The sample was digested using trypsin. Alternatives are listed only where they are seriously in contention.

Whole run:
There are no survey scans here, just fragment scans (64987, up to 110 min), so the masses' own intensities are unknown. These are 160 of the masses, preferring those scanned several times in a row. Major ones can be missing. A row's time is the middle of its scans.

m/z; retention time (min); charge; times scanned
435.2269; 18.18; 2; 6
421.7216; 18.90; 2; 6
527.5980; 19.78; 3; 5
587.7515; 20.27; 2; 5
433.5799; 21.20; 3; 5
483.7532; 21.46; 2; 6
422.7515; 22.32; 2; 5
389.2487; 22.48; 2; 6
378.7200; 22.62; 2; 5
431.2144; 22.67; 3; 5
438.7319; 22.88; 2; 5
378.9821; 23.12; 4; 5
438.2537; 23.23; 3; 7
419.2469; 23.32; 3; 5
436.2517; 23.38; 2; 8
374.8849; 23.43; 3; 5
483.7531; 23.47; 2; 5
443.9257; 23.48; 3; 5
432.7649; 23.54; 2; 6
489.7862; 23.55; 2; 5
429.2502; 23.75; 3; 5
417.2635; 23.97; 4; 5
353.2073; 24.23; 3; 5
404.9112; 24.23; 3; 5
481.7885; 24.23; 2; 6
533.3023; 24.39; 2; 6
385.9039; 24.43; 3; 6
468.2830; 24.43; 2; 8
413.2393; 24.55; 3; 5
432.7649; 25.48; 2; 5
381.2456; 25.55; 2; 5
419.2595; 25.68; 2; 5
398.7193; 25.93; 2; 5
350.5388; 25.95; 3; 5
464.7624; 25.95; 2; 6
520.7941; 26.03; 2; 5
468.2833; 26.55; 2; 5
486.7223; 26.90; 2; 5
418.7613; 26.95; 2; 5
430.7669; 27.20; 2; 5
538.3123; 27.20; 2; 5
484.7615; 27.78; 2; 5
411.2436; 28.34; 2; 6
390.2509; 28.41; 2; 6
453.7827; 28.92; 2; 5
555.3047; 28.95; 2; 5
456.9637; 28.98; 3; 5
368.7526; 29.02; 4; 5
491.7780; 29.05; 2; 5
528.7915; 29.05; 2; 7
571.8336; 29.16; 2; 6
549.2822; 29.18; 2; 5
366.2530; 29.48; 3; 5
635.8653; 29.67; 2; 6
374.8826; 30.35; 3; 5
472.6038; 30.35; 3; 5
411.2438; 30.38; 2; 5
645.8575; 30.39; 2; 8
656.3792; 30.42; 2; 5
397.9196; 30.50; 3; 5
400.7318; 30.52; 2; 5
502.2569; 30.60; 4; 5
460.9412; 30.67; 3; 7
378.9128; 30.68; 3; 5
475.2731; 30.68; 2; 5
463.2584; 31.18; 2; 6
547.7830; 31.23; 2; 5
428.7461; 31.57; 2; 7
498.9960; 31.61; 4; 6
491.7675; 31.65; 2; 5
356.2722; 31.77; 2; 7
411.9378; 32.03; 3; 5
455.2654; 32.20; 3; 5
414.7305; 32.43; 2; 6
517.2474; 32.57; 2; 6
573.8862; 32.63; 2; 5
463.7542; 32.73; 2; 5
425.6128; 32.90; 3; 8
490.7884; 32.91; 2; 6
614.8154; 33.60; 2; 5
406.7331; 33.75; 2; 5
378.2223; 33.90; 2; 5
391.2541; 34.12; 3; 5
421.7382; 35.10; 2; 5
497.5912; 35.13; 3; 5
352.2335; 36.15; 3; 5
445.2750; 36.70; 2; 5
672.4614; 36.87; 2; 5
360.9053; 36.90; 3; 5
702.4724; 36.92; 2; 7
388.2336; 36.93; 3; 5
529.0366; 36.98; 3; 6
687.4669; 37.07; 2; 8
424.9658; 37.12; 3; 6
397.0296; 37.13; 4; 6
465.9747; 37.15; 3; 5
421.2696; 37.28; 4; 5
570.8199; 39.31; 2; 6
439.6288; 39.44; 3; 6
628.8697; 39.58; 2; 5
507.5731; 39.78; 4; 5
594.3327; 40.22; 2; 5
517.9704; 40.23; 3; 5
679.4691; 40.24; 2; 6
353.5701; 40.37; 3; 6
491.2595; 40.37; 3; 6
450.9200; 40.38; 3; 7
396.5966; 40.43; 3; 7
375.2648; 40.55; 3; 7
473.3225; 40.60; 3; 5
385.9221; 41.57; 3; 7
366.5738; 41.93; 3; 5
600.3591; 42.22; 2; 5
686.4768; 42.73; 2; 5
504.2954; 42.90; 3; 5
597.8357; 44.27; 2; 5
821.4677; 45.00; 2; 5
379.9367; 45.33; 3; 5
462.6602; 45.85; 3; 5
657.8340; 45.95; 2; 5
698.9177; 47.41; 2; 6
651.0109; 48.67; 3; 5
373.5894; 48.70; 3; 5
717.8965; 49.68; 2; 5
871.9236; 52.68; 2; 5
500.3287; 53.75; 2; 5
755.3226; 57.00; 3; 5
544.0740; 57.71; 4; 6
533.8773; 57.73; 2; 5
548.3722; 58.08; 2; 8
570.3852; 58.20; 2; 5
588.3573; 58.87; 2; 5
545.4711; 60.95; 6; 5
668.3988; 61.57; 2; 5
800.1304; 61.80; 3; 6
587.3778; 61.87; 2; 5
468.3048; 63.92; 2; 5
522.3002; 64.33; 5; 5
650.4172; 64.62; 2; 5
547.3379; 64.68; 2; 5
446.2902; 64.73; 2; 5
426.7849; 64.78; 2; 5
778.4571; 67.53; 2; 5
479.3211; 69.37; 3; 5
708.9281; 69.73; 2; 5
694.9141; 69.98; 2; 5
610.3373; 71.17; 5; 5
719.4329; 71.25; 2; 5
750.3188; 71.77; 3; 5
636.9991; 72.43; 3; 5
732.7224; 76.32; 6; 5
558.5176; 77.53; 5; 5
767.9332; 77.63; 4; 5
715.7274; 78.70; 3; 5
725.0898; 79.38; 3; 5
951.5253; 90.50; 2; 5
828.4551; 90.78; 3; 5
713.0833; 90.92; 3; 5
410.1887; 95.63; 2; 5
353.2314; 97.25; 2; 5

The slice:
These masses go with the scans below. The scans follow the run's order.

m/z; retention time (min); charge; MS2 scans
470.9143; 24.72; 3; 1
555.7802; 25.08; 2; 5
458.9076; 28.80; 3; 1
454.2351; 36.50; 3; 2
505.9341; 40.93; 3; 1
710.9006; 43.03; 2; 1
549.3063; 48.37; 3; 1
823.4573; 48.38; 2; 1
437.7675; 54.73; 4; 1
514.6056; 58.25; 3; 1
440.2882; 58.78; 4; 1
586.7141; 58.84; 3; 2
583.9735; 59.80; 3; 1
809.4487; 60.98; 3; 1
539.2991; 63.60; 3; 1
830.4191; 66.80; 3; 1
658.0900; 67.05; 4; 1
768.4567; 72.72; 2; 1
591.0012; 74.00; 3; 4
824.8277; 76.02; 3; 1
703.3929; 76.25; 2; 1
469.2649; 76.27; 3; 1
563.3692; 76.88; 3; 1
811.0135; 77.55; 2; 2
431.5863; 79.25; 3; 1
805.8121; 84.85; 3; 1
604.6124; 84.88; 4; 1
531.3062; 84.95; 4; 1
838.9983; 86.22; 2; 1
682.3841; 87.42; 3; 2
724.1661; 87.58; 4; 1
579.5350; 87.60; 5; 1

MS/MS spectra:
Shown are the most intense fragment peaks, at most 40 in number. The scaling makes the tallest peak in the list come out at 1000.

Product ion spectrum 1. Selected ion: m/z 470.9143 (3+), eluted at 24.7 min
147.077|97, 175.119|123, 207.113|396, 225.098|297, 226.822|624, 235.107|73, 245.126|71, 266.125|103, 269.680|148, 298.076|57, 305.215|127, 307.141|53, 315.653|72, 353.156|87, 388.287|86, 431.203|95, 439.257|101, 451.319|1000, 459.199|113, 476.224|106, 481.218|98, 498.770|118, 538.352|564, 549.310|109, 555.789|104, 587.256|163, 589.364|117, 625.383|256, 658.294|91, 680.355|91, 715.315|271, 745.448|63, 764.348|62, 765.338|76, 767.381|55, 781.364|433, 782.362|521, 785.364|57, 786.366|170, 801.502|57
Marked peaks:
451.319 y1 +K(+304.21)
538.352 y2 +S
269.680 y2^2+
625.383 y3 +S
235.107 b2 +SF
459.199 b4 +SH
587.256 b5 +Q
658.294 b6 +A
715.315 b7 +G
207.113 a2
431.203 a4
225.098 SH internal
266.125 HQ internal
353.156 SHQ internal
305.215 cleaved tag
Match: SFSHQAGASSK(+304.21)
Certainty: 0.99
Could also be: none

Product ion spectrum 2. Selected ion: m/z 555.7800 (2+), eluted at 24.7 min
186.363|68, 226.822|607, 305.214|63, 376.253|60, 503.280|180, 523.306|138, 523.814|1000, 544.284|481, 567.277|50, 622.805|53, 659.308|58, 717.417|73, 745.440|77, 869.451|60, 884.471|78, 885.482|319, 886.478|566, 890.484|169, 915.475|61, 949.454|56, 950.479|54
Marked peaks:
544.284 y5
659.308 y6 +D
567.277 b2 +(+304.21)-M(+15.99)D
503.280 b2-CH4SO
305.214 cleaved tag
Match: (+304.21)-M(+15.99)DPNASR
Certainty: 0.90
Could also be: none

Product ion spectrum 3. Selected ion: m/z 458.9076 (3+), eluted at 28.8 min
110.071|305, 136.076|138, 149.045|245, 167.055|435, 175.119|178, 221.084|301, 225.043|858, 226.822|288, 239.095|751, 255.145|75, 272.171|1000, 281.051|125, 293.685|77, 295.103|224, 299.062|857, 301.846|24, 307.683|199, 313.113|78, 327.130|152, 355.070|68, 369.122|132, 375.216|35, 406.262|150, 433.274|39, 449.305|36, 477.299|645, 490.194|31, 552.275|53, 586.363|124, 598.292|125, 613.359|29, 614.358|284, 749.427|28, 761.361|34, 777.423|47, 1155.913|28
Marked peaks:
175.119 y1 +R
272.171 y2 +P
598.292 y5 +PND
761.361 y6 +Y
406.262 b1 +(+304.21)-T
477.299 b2 +A
614.358 b3 +H
307.683 b3^2+
777.423 b4 +Y
552.275 b7^2+ +PND
255.145 y2-NH3
449.305 a2
586.363 a3
749.427 a4
327.130 PND internal
490.194 YPND internal
110.071 immonium H
136.076 immonium Y
Match: (+304.21)-TAHYPNDPR
Certainty: 0.99
Could also be: none

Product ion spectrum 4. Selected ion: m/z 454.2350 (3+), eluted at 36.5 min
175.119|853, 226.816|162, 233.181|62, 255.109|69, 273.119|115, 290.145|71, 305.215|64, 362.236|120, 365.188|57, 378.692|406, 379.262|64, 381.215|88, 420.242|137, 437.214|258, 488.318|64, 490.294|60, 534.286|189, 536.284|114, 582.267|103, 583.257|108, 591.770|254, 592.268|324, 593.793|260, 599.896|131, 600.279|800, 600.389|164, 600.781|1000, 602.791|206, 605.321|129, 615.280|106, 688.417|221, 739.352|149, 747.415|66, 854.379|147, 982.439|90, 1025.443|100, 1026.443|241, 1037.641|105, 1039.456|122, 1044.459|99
Marked peaks:
175.119 y1 +R
290.145 y2 +D
437.214 y3 +F
600.279 y4 +Y
378.692 y5^2+ +R
362.236 b1 +(+304.21)-G
490.294 b2 +Q
605.321 b3 +D
381.215 b4^2+ +R
536.284 b6^2+ +YF
593.793 b7^2+ +D
273.119 y2-NH3
582.267 y4-H2O
583.257 y4-NH3
739.352 y5-NH3
854.379 y6-NH3
982.439 y7-NH3
305.215 cleaved tag
Match: (+304.21)-GQDRYFDR
Certainty: 0.99
Could also be: none

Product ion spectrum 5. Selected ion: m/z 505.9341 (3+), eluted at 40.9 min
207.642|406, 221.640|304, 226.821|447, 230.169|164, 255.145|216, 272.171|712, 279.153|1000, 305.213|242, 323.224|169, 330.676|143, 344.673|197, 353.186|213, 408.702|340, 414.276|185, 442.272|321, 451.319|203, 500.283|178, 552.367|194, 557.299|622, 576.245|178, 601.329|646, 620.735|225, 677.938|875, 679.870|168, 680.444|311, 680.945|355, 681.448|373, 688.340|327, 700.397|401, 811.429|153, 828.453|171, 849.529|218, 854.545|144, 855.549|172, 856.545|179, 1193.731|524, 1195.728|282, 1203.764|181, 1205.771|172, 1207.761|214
Marked peaks:
272.171 y2 +PR
500.283 y4 +VE
601.329 y5 +T
700.397 y6 +V
828.453 y7 +Q
442.272 b1 +(+304.21)-H
221.640 b1^2+
557.299 b2 +D
279.153 b2^2+
688.340 b3 +M
344.673 b3^2+
408.702 b4^2+ +Q
255.145 y2-NH3
811.429 y7-NH3
414.276 a1
305.213 cleaved tag
Match: (+304.21)-HDMQVTVEPR
Certainty: 0.99
Could also be: none

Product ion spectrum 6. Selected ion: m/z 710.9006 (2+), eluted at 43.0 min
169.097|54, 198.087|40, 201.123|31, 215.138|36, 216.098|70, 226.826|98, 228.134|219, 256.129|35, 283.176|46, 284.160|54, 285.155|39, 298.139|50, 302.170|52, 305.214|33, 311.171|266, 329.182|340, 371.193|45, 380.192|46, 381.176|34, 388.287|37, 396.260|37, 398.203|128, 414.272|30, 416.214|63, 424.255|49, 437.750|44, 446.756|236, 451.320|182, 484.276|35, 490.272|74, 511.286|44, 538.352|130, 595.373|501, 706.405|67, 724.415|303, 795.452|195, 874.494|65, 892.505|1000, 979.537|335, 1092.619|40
Marked peaks:
451.320 y1 +K(+304.21)
538.352 y2 +S
595.373 y3 +G
724.415 y4 +E
795.452 y5 +A
892.505 y6 +P
446.756 y6^2+
979.537 y7 +S
490.272 y7^2+
1092.619 y8 +L
228.134 b2 +LN
329.182 b3 +T
706.405 y4-H2O
874.494 y6-H2O
437.750 y6-H2O^2+
311.171 b3-H2O
424.255 b4-H2O
511.286 b5-H2O
169.097 PA internal
198.087 NT-H2O internal
201.123 LS internal
215.138 TL internal
216.098 NT internal
256.129 SPA internal
284.160 TLS-H2O internal
298.139 PAE internal
302.170 TLS internal
416.214 NTLS internal
305.214 cleaved tag
Match: LNTLSPAEGSK(+304.21)
Certainty: 0.99
Could also be: none

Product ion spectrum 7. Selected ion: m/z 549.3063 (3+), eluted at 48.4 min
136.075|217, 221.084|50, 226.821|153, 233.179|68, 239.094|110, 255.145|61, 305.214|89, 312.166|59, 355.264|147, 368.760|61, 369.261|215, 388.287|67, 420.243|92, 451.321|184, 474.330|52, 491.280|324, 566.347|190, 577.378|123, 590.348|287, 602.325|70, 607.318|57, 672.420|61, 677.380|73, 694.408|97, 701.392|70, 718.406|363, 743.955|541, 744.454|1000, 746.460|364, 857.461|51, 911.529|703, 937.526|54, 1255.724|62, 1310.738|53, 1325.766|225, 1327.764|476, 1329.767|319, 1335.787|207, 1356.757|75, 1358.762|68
Marked peaks:
451.321 y1 +K(+304.21)
566.347 y2 +D
694.408 y3 +Q
420.243 b1 +(+304.21)-D
491.280 b2 +A
590.348 b3 +V
718.406 b4 +Q
677.380 y3-NH3
136.075 immonium Y
305.214 cleaved tag
Match: (+304.21)-DAVQYAQDK(+304.21)
Certainty: 0.99
Could also be: none

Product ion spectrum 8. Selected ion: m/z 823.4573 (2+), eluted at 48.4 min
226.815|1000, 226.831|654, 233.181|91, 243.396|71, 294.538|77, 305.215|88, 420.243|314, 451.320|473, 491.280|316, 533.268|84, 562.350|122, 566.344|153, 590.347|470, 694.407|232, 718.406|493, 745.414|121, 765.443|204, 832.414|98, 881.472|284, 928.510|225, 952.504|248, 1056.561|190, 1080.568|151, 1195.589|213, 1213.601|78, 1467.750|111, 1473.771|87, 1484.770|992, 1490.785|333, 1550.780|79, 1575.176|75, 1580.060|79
Same neutral mass as scan 7, in a different charge state and at about the same time. Shared peaks include that scan's b1, b2, b3, b4, y1, y2 and y3.
Marked peaks:
451.320 y1 +K(+304.21)
566.344 y2 +D
694.407 y3 +Q
765.443 y4 +A
928.510 y5 +Y
1056.561 y6 +Q
420.243 b1 +(+304.21)-D
491.280 b2 +A
590.347 b3 +V
718.406 b4 +Q
881.472 b5 +Y
952.504 b6 +A
1080.568 b7 +Q
1195.589 b8 +D
562.350 a3
305.215 cleaved tag
Match: (+304.21)-DAVQYAQDK(+304.21)
Certainty: 0.99
Could also be: none

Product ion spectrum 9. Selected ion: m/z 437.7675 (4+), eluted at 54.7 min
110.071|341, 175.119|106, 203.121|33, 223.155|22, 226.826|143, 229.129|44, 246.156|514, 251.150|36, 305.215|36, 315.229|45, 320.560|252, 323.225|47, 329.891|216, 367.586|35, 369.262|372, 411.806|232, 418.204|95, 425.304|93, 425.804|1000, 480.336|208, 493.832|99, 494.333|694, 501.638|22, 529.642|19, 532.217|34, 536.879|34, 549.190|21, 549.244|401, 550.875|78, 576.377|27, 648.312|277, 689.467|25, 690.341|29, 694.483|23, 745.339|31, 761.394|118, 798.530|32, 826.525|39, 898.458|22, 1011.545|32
Marked peaks:
175.119 y1 +R
246.156 y2 +A
418.204 y4 +GD
549.244 y5 +M
648.312 y6 +V
761.394 y7 +L
898.458 y8 +H
1011.545 y9 +I
369.262 b1^2+ +(+304.21)-K(+304.21)
425.804 b2^2+ +I
494.333 b3^2+ +H
329.891 b3^3+
550.875 b4^2+ +L
367.586 b4^3+
501.638 b8^3+
229.129 y2-NH3
532.217 y5-NH3
223.155 IH-CO internal
251.150 IH internal
110.071 immonium H
305.215 cleaved tag
Match: (+304.21)-K(+304.21)IHLVMGDAR
Certainty: 0.99
Could also be: none

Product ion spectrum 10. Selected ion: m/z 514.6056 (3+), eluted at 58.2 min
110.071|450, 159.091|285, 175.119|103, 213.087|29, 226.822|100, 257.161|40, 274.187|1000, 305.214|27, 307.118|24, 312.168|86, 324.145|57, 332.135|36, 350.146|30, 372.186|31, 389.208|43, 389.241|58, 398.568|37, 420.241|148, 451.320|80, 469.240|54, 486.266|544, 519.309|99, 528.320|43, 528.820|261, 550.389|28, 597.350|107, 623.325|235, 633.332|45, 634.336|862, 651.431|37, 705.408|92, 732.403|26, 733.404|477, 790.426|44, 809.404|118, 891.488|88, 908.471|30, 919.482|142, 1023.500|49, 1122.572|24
Marked peaks:
175.119 y1 +R
274.187 y2 +V
486.266 y4 +PD
623.325 y5 +H
312.168 y5^2+
809.404 y6 +W
908.471 y7 +V
1023.500 y8 +D
1122.572 y9 +V
420.241 b1 +(+304.21)-D
519.309 b2 +V
634.336 b3 +D
733.404 b4 +V
919.482 b5 +W
257.161 y2-NH3
372.186 y3-NH3
469.240 y4-NH3
705.408 a4
891.488 a5
213.087 PD internal
324.145 WH internal
350.146 HPD internal
110.071 immonium H
159.091 immonium W
305.214 cleaved tag
Match: (+304.21)-DVDVWHPDVR
Certainty: 0.99
Could also be: none

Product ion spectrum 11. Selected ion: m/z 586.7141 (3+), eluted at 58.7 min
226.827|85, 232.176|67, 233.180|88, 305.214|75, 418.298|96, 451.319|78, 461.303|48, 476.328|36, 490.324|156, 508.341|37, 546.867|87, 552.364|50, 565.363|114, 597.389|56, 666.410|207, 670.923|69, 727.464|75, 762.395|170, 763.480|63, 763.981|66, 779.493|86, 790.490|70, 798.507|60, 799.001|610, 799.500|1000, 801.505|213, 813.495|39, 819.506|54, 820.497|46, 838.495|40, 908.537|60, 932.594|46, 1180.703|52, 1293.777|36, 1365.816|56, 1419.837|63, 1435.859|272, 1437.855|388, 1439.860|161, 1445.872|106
Marked peaks:
451.319 y1 +K(+304.21)
508.341 y2 +G
565.363 y3 +G
666.410 y4 +T
779.493 y5 +I
908.537 y6 +E
670.923 y7^2+ +K(+304.21)
418.298 b1 +(+304.21)-L
490.324 b3^2+ +K(+304.21)E
546.867 b4^2+ +I
597.389 b5^2+ +T
305.214 cleaved tag
Match: (+304.21)-LK(+304.21)EITGGK(+304.21)
Certainty: 0.99
Could also be: none

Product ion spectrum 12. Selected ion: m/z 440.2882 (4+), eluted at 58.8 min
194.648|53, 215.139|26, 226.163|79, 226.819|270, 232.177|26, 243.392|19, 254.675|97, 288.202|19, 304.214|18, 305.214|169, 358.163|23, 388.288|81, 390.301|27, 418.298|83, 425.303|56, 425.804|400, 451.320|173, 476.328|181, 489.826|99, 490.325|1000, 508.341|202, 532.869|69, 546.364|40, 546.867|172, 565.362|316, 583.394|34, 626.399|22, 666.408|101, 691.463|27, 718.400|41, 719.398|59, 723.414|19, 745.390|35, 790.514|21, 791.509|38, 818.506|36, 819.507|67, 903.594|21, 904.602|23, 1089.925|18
Same neutral mass as scan 11, in a different charge state and at about the same time. The peaks in common include scan 11's b1, b3^2+, b4^2+, y1, y2, y3 and y4.
Marked peaks:
451.320 y1 +K(+304.21)
226.163 y1^2+
508.341 y2 +G
254.675 y2^2+
565.362 y3 +G
666.408 y4 +T
418.298 b1 +(+304.21)-L
425.804 b2^2+ +K(+304.21)
490.325 b3^2+ +E
546.867 b4^2+ +I
390.301 a1
215.139 IT internal
305.214 cleaved tag
Match: (+304.21)-LK(+304.21)EITGGK(+304.21)
Certainty: 0.99
Could also be: none

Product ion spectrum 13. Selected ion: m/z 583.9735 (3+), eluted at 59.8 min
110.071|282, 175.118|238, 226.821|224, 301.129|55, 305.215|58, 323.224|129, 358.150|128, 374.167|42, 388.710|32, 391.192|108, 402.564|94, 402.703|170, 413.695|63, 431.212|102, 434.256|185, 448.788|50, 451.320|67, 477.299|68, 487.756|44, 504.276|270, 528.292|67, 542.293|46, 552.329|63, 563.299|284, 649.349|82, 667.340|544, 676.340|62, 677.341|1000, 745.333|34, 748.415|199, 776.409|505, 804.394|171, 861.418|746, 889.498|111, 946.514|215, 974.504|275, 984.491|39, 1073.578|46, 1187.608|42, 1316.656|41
Marked peaks:
175.118 y1 +R
391.192 y3 +TD
504.276 y4 +I
667.340 y5 +Y
804.394 y6 +H
402.703 y6^2+
861.418 y7 +G
431.212 y7^2+
974.504 y8 +I
487.756 y8^2+
1073.578 y9 +V
1187.608 y10 +N
1316.656 y11 +E
434.256 b1 +(+304.21)-E
563.299 b2 +E
677.341 b3 +N
776.409 b4 +V
889.498 b5 +I
946.514 b6 +G
542.293 b7^2+ +H
374.167 y3-NH3
649.349 a3
748.415 a4
301.129 HY internal
358.150 GHY internal
110.071 immonium H
305.215 cleaved tag
Match: (+304.21)-EENVIGHYITDR
Certainty: 0.99
Could also be: none

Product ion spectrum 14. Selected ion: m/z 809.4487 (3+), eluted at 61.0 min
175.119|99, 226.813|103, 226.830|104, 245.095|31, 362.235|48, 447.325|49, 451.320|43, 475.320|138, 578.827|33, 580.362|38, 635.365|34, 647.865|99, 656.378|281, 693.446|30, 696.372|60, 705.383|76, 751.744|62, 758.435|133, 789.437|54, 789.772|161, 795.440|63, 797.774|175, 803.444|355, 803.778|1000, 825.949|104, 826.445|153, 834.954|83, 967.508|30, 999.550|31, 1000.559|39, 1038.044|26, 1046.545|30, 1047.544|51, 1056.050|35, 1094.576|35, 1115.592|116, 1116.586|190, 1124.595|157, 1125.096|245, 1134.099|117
Marked peaks:
175.119 y1 +R
999.550 y9
656.378 y11^2+ +RR
834.954 y14^2+ +LED
362.235 b1 +(+304.21)-G
475.320 b2 +I
758.435 b5 +PAD
1000.559 b7 +LE
1115.592 b8 +D
647.865 y11-NH3^2+
825.949 y14-H2O^2+
826.445 y14-NH3^2+
967.508 y17-H2O^2+
447.325 a2
803.444 p-H2O^3+
803.778 p-NH3^3+
Match: (+304.21)-GIPADLEDRRVEITGPVER
Certainty: 0.90
Could also be: none

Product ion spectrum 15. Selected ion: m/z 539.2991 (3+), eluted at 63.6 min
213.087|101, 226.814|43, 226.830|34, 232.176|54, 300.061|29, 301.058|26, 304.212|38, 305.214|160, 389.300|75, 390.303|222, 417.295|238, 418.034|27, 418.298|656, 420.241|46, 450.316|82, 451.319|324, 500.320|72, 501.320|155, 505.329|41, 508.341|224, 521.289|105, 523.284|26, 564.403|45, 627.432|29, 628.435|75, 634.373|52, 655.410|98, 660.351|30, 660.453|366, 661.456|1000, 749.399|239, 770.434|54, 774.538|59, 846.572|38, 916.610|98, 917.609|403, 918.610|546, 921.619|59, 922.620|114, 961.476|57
Marked peaks:
451.319 y1 +K(+304.21)
508.341 y2 +G
655.410 y3 +F
770.434 y4 +D
420.241 b1 +(+304.21)-D
521.289 b2 +T
634.373 b3 +L
749.399 b4 +D
961.476 b6 +PD
305.214 cleaved tag
Match: (+304.21)-DTLDPDFGK(+304.21)
Certainty: 0.99
Could also be: none

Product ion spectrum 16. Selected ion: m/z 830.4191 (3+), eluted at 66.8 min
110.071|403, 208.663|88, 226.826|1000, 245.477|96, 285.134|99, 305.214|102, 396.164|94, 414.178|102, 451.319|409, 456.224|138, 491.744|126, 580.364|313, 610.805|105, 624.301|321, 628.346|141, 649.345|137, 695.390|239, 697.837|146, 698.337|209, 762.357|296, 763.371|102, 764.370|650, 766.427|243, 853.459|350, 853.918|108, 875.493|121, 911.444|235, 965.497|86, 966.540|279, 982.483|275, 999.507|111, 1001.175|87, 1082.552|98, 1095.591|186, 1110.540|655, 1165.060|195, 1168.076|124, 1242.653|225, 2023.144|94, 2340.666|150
Marked peaks:
451.319 y1 +K(+304.21)
580.364 y2 +E
695.390 y3 +D
766.427 y4 +A
853.459 y5 +S
966.540 y6 +L
1095.591 y7 +E
1242.653 y8 +F
649.345 b3 +(+304.21)-TQD
764.370 b4 +D
911.444 b5 +F
982.483 b6 +A
1110.540 b7 +Q
624.301 b8^2+ +H
697.837 b9^2+ +F
762.357 b10^2+ +E
285.134 HF internal
396.164 HFE-H2O internal
414.178 HFE internal
110.071 immonium H
305.214 cleaved tag
698.337 b9^2+ isotope
Match: (+304.21)-TQDDFAQHFELSADEK(+304.21)
Certainty: 0.99
Could also be: none

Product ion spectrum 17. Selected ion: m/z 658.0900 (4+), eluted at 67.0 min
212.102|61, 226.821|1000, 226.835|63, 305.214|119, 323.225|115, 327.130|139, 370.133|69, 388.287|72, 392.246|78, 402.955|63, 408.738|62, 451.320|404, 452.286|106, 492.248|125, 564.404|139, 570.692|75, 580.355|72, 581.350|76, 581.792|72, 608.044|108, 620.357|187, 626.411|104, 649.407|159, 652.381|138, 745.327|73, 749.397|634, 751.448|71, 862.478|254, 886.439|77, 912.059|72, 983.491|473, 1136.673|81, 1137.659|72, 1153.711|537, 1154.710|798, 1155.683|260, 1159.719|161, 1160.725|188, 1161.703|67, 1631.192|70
Marked peaks:
886.439 y8
983.491 y9 +P
492.248 y9^2+
392.246 b1 +(+304.21)-S
620.357 b3 +LD
749.397 b4 +E
862.478 b5 +L
327.130 PND internal
305.214 cleaved tag
Match: (+304.21)-SLDELQDGSQVAVPNDPTNLGR
Certainty: 0.90
Could also be: none

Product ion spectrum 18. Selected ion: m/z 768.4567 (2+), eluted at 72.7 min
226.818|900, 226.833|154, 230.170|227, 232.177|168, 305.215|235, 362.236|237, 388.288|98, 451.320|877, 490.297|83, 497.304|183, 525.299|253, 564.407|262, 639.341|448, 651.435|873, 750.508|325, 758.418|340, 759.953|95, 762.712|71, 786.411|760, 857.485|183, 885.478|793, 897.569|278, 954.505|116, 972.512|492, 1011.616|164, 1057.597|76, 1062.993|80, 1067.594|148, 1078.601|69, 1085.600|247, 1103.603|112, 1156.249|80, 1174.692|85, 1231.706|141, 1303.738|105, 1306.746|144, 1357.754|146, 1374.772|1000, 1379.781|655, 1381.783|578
Marked peaks:
451.320 y1 +K(+304.21)
564.407 y2 +L
651.435 y3 +S
750.508 y4 +V
897.569 y5 +F
1011.616 y6 +N
1174.692 y7 +Y
362.236 b1 +(+304.21)-G
525.299 b2 +Y
639.341 b3 +N
786.411 b4 +F
885.478 b5 +V
972.512 b6 +S
1085.600 b7 +L
954.505 b6-H2O
1067.594 b7-H2O
497.304 a2
758.418 a4
857.485 a5
1057.597 a7
759.953 p-NH3^2+
305.215 cleaved tag
Match: (+304.21)-GYNFVSLK(+304.21)
Certainty: 0.99
Could also be: none

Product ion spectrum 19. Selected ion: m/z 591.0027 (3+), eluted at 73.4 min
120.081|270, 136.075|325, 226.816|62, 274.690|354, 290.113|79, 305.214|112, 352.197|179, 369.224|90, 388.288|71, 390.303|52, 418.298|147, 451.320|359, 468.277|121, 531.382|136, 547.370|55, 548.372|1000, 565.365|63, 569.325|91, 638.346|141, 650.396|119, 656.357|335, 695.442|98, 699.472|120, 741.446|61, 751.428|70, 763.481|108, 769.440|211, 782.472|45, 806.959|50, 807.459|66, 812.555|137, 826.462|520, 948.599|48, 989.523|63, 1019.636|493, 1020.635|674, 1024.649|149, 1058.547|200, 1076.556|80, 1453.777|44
Marked peaks:
451.320 y1 +K(+304.21)
548.372 y2 +P
274.690 y2^2+
695.442 y3 +F
782.472 y4 +S
468.277 b1 +(+304.21)-Y
569.325 b2 +T
656.357 b3 +S
769.440 b4 +L
826.462 b5 +G
989.523 b6 +Y
1076.556 b7 +S
638.346 b3-H2O
751.428 b4-H2O
1058.547 b7-H2O
741.446 a4
120.081 immonium F
136.075 immonium Y
305.214 cleaved tag
Match: (+304.21)-YTSLGYSFPK(+304.21)
Certainty: 0.99
Could also be: none
Probably co-isolated: (+304.21)-ILPALPPR/2 at m/z 590.89, with y3 369.224, b2 531.382, y6 650.396, b4 699.472, y7 763.481, b5 812.555

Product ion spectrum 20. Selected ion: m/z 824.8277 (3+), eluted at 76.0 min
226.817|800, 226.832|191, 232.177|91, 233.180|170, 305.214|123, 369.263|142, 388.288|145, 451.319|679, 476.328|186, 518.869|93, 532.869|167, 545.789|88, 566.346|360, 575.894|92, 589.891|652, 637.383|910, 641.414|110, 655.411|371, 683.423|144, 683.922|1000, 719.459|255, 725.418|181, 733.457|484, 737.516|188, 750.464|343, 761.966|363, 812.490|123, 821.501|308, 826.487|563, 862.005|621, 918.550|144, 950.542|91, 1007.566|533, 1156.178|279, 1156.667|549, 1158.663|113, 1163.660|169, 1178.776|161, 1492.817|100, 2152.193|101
Marked peaks:
451.319 y1 +K(+304.21)
566.346 y2 +D
637.383 y3 +A
750.464 y4 +I
821.501 y5 +A
950.542 y6 +E
1007.566 y7 +G
1163.660 y9 +GV
737.516 b1 +(+304.21)-K(+304.21)
369.263 b1^2+
476.328 b3^2+ +IT
532.869 b4^2+ +L
1178.776 b5 +N
589.891 b5^2+
655.411 b6^2+ +M
683.922 b7^2+ +G
733.457 b8^2+ +V
761.966 b9^2+ +G
826.487 b10^2+ +E
862.005 b11^2+ +A
918.550 b12^2+ +I
305.214 cleaved tag
Match: (+304.21)-K(+304.21)ITLNMGVGEAIADK(+304.21)
Certainty: 0.99
Could also be: none

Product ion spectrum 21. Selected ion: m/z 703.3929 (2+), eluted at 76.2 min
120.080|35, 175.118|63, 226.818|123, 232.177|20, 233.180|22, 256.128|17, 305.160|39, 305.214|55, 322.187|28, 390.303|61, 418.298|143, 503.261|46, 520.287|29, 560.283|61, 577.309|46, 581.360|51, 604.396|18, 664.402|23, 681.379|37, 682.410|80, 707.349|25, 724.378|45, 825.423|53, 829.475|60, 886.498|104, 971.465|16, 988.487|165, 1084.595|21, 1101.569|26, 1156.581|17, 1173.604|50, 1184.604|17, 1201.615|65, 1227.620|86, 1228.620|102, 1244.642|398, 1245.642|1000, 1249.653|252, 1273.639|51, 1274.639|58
Marked peaks:
175.118 y1 +R
322.187 y2 +F
520.287 y4 +PT
577.309 y5 +G
724.378 y6 +F
825.423 y7 +T
988.487 y8 +Y
418.298 b1 +(+304.21)-I
581.360 b2 +Y
682.410 b3 +T
829.475 b4 +F
886.498 b5 +G
1084.595 b7 +PT
305.160 y2-NH3
503.261 y4-NH3
560.283 y5-NH3
707.349 y6-NH3
971.465 y8-NH3
664.402 b3-H2O
390.303 a1
256.128 GPT internal
120.080 immonium F
305.214 cleaved tag
Match: (+304.21)-IYTFGPTFR
Certainty: 0.99
Could also be: none

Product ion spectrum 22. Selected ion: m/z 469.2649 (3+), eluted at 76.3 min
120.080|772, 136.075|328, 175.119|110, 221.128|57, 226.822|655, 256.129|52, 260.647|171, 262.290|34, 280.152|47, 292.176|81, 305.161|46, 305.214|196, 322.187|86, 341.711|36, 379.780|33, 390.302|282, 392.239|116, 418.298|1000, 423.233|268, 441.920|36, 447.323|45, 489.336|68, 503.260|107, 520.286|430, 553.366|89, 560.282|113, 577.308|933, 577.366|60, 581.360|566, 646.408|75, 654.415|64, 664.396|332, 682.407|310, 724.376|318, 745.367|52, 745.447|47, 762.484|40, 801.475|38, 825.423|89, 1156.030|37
The same neutral mass as scan 21, in a different charge state and at about the same time. Shared peaks include that scan's b2, b3, y1, y2, y4, y5, y6 and y7.
Marked peaks:
175.119 y1 +R
322.187 y2 +F
423.233 y3 +T
520.286 y4 +P
260.647 y4^2+
577.308 y5 +G
724.376 y6 +F
825.423 y7 +T
418.298 b1 +(+304.21)-I
581.360 b2 +Y
682.407 b3 +T
305.161 y2-NH3
503.260 y4-NH3
560.282 y5-NH3
280.152 y5-H2O^2+
664.396 b3-H2O
390.302 a1
553.366 a2
654.415 a3
256.129 GPT internal
120.080 immonium F
136.075 immonium Y
305.214 cleaved tag
Match: (+304.21)-IYTFGPTFR
Certainty: 0.99
Could also be: none

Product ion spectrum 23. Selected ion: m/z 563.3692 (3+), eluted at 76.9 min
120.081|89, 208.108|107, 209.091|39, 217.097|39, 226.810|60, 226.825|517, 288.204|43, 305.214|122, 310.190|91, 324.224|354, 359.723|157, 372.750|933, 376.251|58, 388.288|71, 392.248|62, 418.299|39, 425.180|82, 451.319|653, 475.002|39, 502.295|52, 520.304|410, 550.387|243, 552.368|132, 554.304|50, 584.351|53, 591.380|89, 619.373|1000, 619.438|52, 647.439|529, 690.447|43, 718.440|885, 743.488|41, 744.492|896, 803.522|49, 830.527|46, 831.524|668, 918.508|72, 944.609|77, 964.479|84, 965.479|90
Marked peaks:
451.319 y1 +K(+304.21)
550.387 y2 +V
647.439 y3 +P
324.224 y3^2+
744.492 y4 +P
372.750 y4^2+
392.248 b1 +(+304.21)-S
520.304 b2 +Q
619.373 b3 +V
718.440 b4 +V
831.524 b5 +L
944.609 b6 +L
502.295 b2-H2O
591.380 a3
690.447 a4
305.214 cleaved tag
Match: (+304.21)-SQVVLLPPVK(+304.21)
Certainty: 0.99
Could also be: none

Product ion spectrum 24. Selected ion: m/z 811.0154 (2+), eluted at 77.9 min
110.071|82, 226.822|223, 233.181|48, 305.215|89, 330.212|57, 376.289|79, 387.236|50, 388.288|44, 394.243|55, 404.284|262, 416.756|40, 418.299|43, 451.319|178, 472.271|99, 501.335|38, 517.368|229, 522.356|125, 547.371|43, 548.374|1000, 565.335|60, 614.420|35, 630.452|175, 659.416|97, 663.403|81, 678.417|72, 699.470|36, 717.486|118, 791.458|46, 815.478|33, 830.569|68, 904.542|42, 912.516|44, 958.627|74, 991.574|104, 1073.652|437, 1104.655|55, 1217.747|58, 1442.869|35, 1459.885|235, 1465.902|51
Marked peaks:
451.319 y1 +K(+304.21)
548.374 y2 +P
663.403 y3 +D
791.458 y4 +Q
904.542 y5 +L
991.574 y6 +S
1104.655 y7 +L
1217.747 y8 +L
404.284 b1 +(+304.21)-V
517.368 b2 +L
630.452 b3 +L
717.486 b4 +S
830.569 b5 +L
958.627 b6 +Q
1073.652 b7 +D
699.470 b4-H2O
376.289 a1
305.215 cleaved tag
Match: (+304.21)-VLLSLQDPK(+304.21)
Certainty: 0.99
Could also be: none

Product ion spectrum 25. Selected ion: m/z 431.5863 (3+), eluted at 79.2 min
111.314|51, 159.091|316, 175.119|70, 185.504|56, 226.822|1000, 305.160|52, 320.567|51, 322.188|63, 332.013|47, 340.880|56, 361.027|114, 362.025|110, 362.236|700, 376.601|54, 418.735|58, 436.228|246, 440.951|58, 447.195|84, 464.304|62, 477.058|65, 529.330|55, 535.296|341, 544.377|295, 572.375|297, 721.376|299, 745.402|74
Marked peaks:
175.119 y1 +R
322.188 y2 +F
436.228 y3 +N
535.296 y4 +V
721.376 y5 +W
362.236 b1 +(+304.21)-G
572.375 b3 +PL
305.160 y2-NH3
544.377 a3
159.091 immonium W
Match: (+304.21)-GPLWVNFR
Certainty: 0.99
Could also be: none

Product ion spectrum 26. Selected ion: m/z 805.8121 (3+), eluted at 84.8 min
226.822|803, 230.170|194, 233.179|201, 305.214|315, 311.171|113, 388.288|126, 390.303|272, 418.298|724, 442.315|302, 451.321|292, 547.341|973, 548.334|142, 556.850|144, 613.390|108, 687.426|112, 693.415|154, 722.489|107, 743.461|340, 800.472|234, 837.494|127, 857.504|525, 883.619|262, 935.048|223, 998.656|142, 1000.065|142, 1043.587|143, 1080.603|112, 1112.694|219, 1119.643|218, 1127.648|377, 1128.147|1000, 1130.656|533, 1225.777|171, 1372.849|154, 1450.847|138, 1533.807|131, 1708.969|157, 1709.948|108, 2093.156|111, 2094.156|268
Marked peaks:
451.321 y1 +K(+304.21)
883.619 y2 +K(+304.21)
442.315 y2^2+
998.656 y3 +D
1112.694 y4 +N
556.850 y4^2+
1225.777 y5 +L
613.390 y5^2+
1372.849 y6 +F
935.048 y10^2+
418.298 b1 +(+304.21)-I
547.341 b2 +E
743.461 b4 +PV
857.504 b5 +N
1043.587 b6 +W
548.334 y4-NH3^2+
390.303 a1
311.171 PVN internal
305.214 cleaved tag
Match: (+304.21)-IEPVNWFLNDK(+304.21)K(+304.21)
Certainty: 0.99
Could also be: none

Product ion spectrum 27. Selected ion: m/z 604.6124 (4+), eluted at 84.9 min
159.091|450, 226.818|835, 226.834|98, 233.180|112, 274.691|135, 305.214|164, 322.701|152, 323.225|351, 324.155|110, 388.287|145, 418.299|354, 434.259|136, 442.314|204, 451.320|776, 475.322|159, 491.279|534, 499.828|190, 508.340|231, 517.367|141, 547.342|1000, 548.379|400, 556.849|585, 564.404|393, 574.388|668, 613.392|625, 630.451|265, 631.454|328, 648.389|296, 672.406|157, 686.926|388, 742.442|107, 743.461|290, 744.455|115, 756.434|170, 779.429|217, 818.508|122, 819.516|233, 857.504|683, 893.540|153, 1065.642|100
The same neutral mass as scan 26, at another charge and at about the same time. Shared peaks include scan 26's b1, b2, b4, b5, y1, y2^2+, y4^2+ and y5^2+.
Marked peaks:
451.320 y1 +K(+304.21)
442.314 y2^2+ +K(+304.21)
499.828 y3^2+ +D
556.849 y4^2+ +N
613.392 y5^2+ +L
686.926 y6^2+ +F
418.299 b1 +(+304.21)-I
547.342 b2 +E
743.461 b4 +PV
857.504 b5 +N
159.091 immonium W
305.214 cleaved tag
Match: (+304.21)-IEPVNWFLNDK(+304.21)K(+304.21)
Certainty: 0.99
Could also be: none

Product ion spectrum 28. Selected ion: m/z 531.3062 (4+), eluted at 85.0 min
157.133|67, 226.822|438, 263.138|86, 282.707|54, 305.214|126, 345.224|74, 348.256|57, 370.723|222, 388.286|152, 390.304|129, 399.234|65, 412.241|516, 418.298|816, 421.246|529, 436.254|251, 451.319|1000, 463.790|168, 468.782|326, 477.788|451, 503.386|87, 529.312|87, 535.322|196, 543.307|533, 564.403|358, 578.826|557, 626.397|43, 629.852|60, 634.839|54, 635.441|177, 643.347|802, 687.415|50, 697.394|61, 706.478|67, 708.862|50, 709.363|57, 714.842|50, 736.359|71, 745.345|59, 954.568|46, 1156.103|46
Marked peaks:
451.319 y1 +K(+304.21)
564.403 y2 +L
282.707 y2^2+
635.441 y3 +A
706.478 y4 +A
626.397 b3 +(+304.21)-AHL
370.723 b4^2+ +N
421.246 b5^2+ +T
954.568 b6 +L
477.788 b6^2+
543.307 b7^2+ +M
578.826 b8^2+ +A
643.347 b9^2+ +E
708.862 b10^2+ +M
412.241 b5-H2O^2+
468.782 b6-H2O^2+
634.839 b9-NH3^2+
348.256 a1
305.214 cleaved tag
709.363 b10^2+ isotope
Match: (+304.21)-AHLNTLMAEMAALK(+304.21)
Certainty: 0.99
Could also be: none

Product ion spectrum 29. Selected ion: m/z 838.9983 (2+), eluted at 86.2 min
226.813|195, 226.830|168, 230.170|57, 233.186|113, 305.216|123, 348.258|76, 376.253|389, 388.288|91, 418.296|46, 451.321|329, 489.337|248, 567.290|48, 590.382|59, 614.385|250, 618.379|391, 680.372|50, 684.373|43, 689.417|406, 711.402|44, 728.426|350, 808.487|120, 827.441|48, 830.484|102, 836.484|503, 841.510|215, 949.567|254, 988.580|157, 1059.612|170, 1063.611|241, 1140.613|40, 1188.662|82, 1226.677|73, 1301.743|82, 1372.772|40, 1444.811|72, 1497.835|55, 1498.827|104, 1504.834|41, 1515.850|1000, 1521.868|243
Marked peaks:
451.321 y1 +K(+304.21)
614.385 y2 +Y
728.426 y3 +N
841.510 y4 +L
988.580 y5 +F
1059.612 y6 +A
1188.662 y7 +E
1301.743 y8 +L
376.253 b1 +(+304.21)-A
489.337 b2 +L
618.379 b3 +E
689.417 b4 +A
836.484 b5 +F
949.567 b6 +L
1063.611 b7 +N
1226.677 b8 +Y
711.402 y3-NH3
348.258 a1
590.382 a3
808.487 a5
830.484 p-NH3^2+
305.216 cleaved tag
Match: (+304.21)-ALEAFLNYK(+304.21)
Certainty: 0.99
Could also be: none

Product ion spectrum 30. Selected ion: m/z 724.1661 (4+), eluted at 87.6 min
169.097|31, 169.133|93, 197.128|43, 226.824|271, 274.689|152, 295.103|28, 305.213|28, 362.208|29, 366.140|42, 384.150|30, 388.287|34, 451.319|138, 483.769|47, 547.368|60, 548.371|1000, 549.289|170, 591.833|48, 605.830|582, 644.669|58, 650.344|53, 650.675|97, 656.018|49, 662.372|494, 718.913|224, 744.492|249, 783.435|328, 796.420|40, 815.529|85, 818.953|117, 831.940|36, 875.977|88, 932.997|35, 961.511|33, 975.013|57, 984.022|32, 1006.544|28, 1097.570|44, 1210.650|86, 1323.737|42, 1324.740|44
Marked peaks:
451.319 y1 +K(+304.21)
548.371 y2 +P
274.689 y2^2+
744.492 y4 +PV
815.529 y5 +A
362.208 b3^2+ +(+304.21)-RFD
483.769 b6^2+ +TAA
1097.570 b7 +M
549.289 b7^2+
1210.650 b8 +L
605.830 b8^2+
1323.737 b9 +I
662.372 b9^2+
718.913 b10^2+ +L
783.435 b11^2+ +E
818.953 b12^2+ +A
875.977 b13^2+ +N
932.997 b14^2+ +N
975.013 b15-NH3^2+
169.097 AP internal
169.133 PV-CO internal
197.128 PV internal
305.213 cleaved tag
1324.740 b9 isotope
Match: (+304.21)-RFDTAAMLILEANNTIAPVPK(+304.21)
Certainty: 0.99
Could also be: none

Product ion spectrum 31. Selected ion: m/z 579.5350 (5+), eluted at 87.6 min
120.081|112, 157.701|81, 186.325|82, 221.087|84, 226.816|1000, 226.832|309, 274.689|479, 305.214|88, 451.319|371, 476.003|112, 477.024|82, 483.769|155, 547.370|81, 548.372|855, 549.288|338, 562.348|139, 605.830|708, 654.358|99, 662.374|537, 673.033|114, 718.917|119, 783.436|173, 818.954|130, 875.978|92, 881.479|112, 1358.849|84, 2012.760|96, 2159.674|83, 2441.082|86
The same neutral mass as scan 30, in a different charge state and at about the same time. The peaks in common include that scan's b9^2+, b10^2+, b11^2+, b12^2+, b13^2+, y1, y2 and y2^2+.
Marked peaks:
451.319 y1 +K(+304.21)
548.372 y2 +P
274.689 y2^2+
483.769 b6^2+
549.288 b7^2+ +M
605.830 b8^2+ +L
662.374 b9^2+ +I
718.917 b10^2+ +L
783.436 b11^2+ +E
818.954 b12^2+ +A
875.978 b13^2+ +N
120.081 immonium F
305.214 cleaved tag
Match: (+304.21)-RFDTAAMLILEANNTIAPVPK(+304.21)
Certainty: 0.99
Could also be: none

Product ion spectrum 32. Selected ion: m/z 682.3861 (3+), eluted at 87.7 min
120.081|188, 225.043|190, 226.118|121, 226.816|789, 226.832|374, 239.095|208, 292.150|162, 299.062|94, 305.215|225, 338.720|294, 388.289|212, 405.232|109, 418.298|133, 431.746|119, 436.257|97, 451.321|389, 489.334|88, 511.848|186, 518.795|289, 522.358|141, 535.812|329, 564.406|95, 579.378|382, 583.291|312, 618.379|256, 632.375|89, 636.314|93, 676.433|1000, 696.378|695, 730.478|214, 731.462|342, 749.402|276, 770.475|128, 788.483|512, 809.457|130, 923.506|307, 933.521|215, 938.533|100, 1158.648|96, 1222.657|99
Marked peaks:
451.321 y1 +K(+304.21)
522.358 y2 +A
579.378 y3 +G
676.433 y4 +P
338.720 y4^2+
938.533 y6 +DF
436.257 b1 +(+304.21)-M
583.291 b2 +M(+15.99)
696.378 b3 +I
809.457 b4 +L
923.506 b5 +N
1222.657 b8 +LAD
632.375 b3-CH4SO
1158.648 b8-CH4SO
226.118 PGA internal
120.081 immonium F
305.215 cleaved tag
Match: (+304.21)-MM(+15.99)ILNLADFPGAK(+304.21)
Certainty: 0.95
Could also be: (+304.21)-M(+15.99)MILNLADFPGAK(+304.21), 0.05

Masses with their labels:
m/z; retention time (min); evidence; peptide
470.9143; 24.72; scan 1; SFSHQAGASSK(+304.21)
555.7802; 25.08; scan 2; (+304.21)-M(+15.99)DPNASR
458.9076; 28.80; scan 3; (+304.21)-TAHYPNDPR
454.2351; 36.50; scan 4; (+304.21)-GQDRYFDR
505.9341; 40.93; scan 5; (+304.21)-HDMQVTVEPR
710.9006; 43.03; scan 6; LNTLSPAEGSK(+304.21)
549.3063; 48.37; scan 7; (+304.21)-DAVQYAQDK(+304.21)
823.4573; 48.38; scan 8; (+304.21)-DAVQYAQDK(+304.21)
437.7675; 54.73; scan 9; (+304.21)-K(+304.21)IHLVMGDAR
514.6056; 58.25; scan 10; (+304.21)-DVDVWHPDVR
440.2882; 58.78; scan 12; (+304.21)-LK(+304.21)EITGGK(+304.21)
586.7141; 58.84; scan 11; (+304.21)-LK(+304.21)EITGGK(+304.21)
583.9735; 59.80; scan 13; (+304.21)-EENVIGHYITDR
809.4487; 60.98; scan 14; (+304.21)-GIPADLEDRRVEITGPVER
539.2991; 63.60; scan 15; (+304.21)-DTLDPDFGK(+304.21)
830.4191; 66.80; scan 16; (+304.21)-TQDDFAQHFELSADEK(+304.21)
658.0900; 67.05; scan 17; (+304.21)-SLDELQDGSQVAVPNDPTNLGR
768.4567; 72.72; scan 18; (+304.21)-GYNFVSLK(+304.21)
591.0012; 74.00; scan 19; (+304.21)-YTSLGYSFPK(+304.21)
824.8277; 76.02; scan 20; (+304.21)-K(+304.21)ITLNMGVGEAIADK(+304.21)
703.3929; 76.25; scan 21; (+304.21)-IYTFGPTFR
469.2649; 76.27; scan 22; (+304.21)-IYTFGPTFR
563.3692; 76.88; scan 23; (+304.21)-SQVVLLPPVK(+304.21)
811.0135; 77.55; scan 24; (+304.21)-VLLSLQDPK(+304.21)
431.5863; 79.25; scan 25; (+304.21)-GPLWVNFR
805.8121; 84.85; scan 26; (+304.21)-IEPVNWFLNDK(+304.21)K(+304.21)
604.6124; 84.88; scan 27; (+304.21)-IEPVNWFLNDK(+304.21)K(+304.21)
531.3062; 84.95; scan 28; (+304.21)-AHLNTLMAEMAALK(+304.21)
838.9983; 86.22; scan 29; (+304.21)-ALEAFLNYK(+304.21)
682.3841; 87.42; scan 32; (+304.21)-MM(+15.99)ILNLADFPGAK(+304.21) (site uncertain)
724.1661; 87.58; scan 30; (+304.21)-RFDTAAMLILEANNTIAPVPK(+304.21)
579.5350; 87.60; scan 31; (+304.21)-RFDTAAMLILEANNTIAPVPK(+304.21)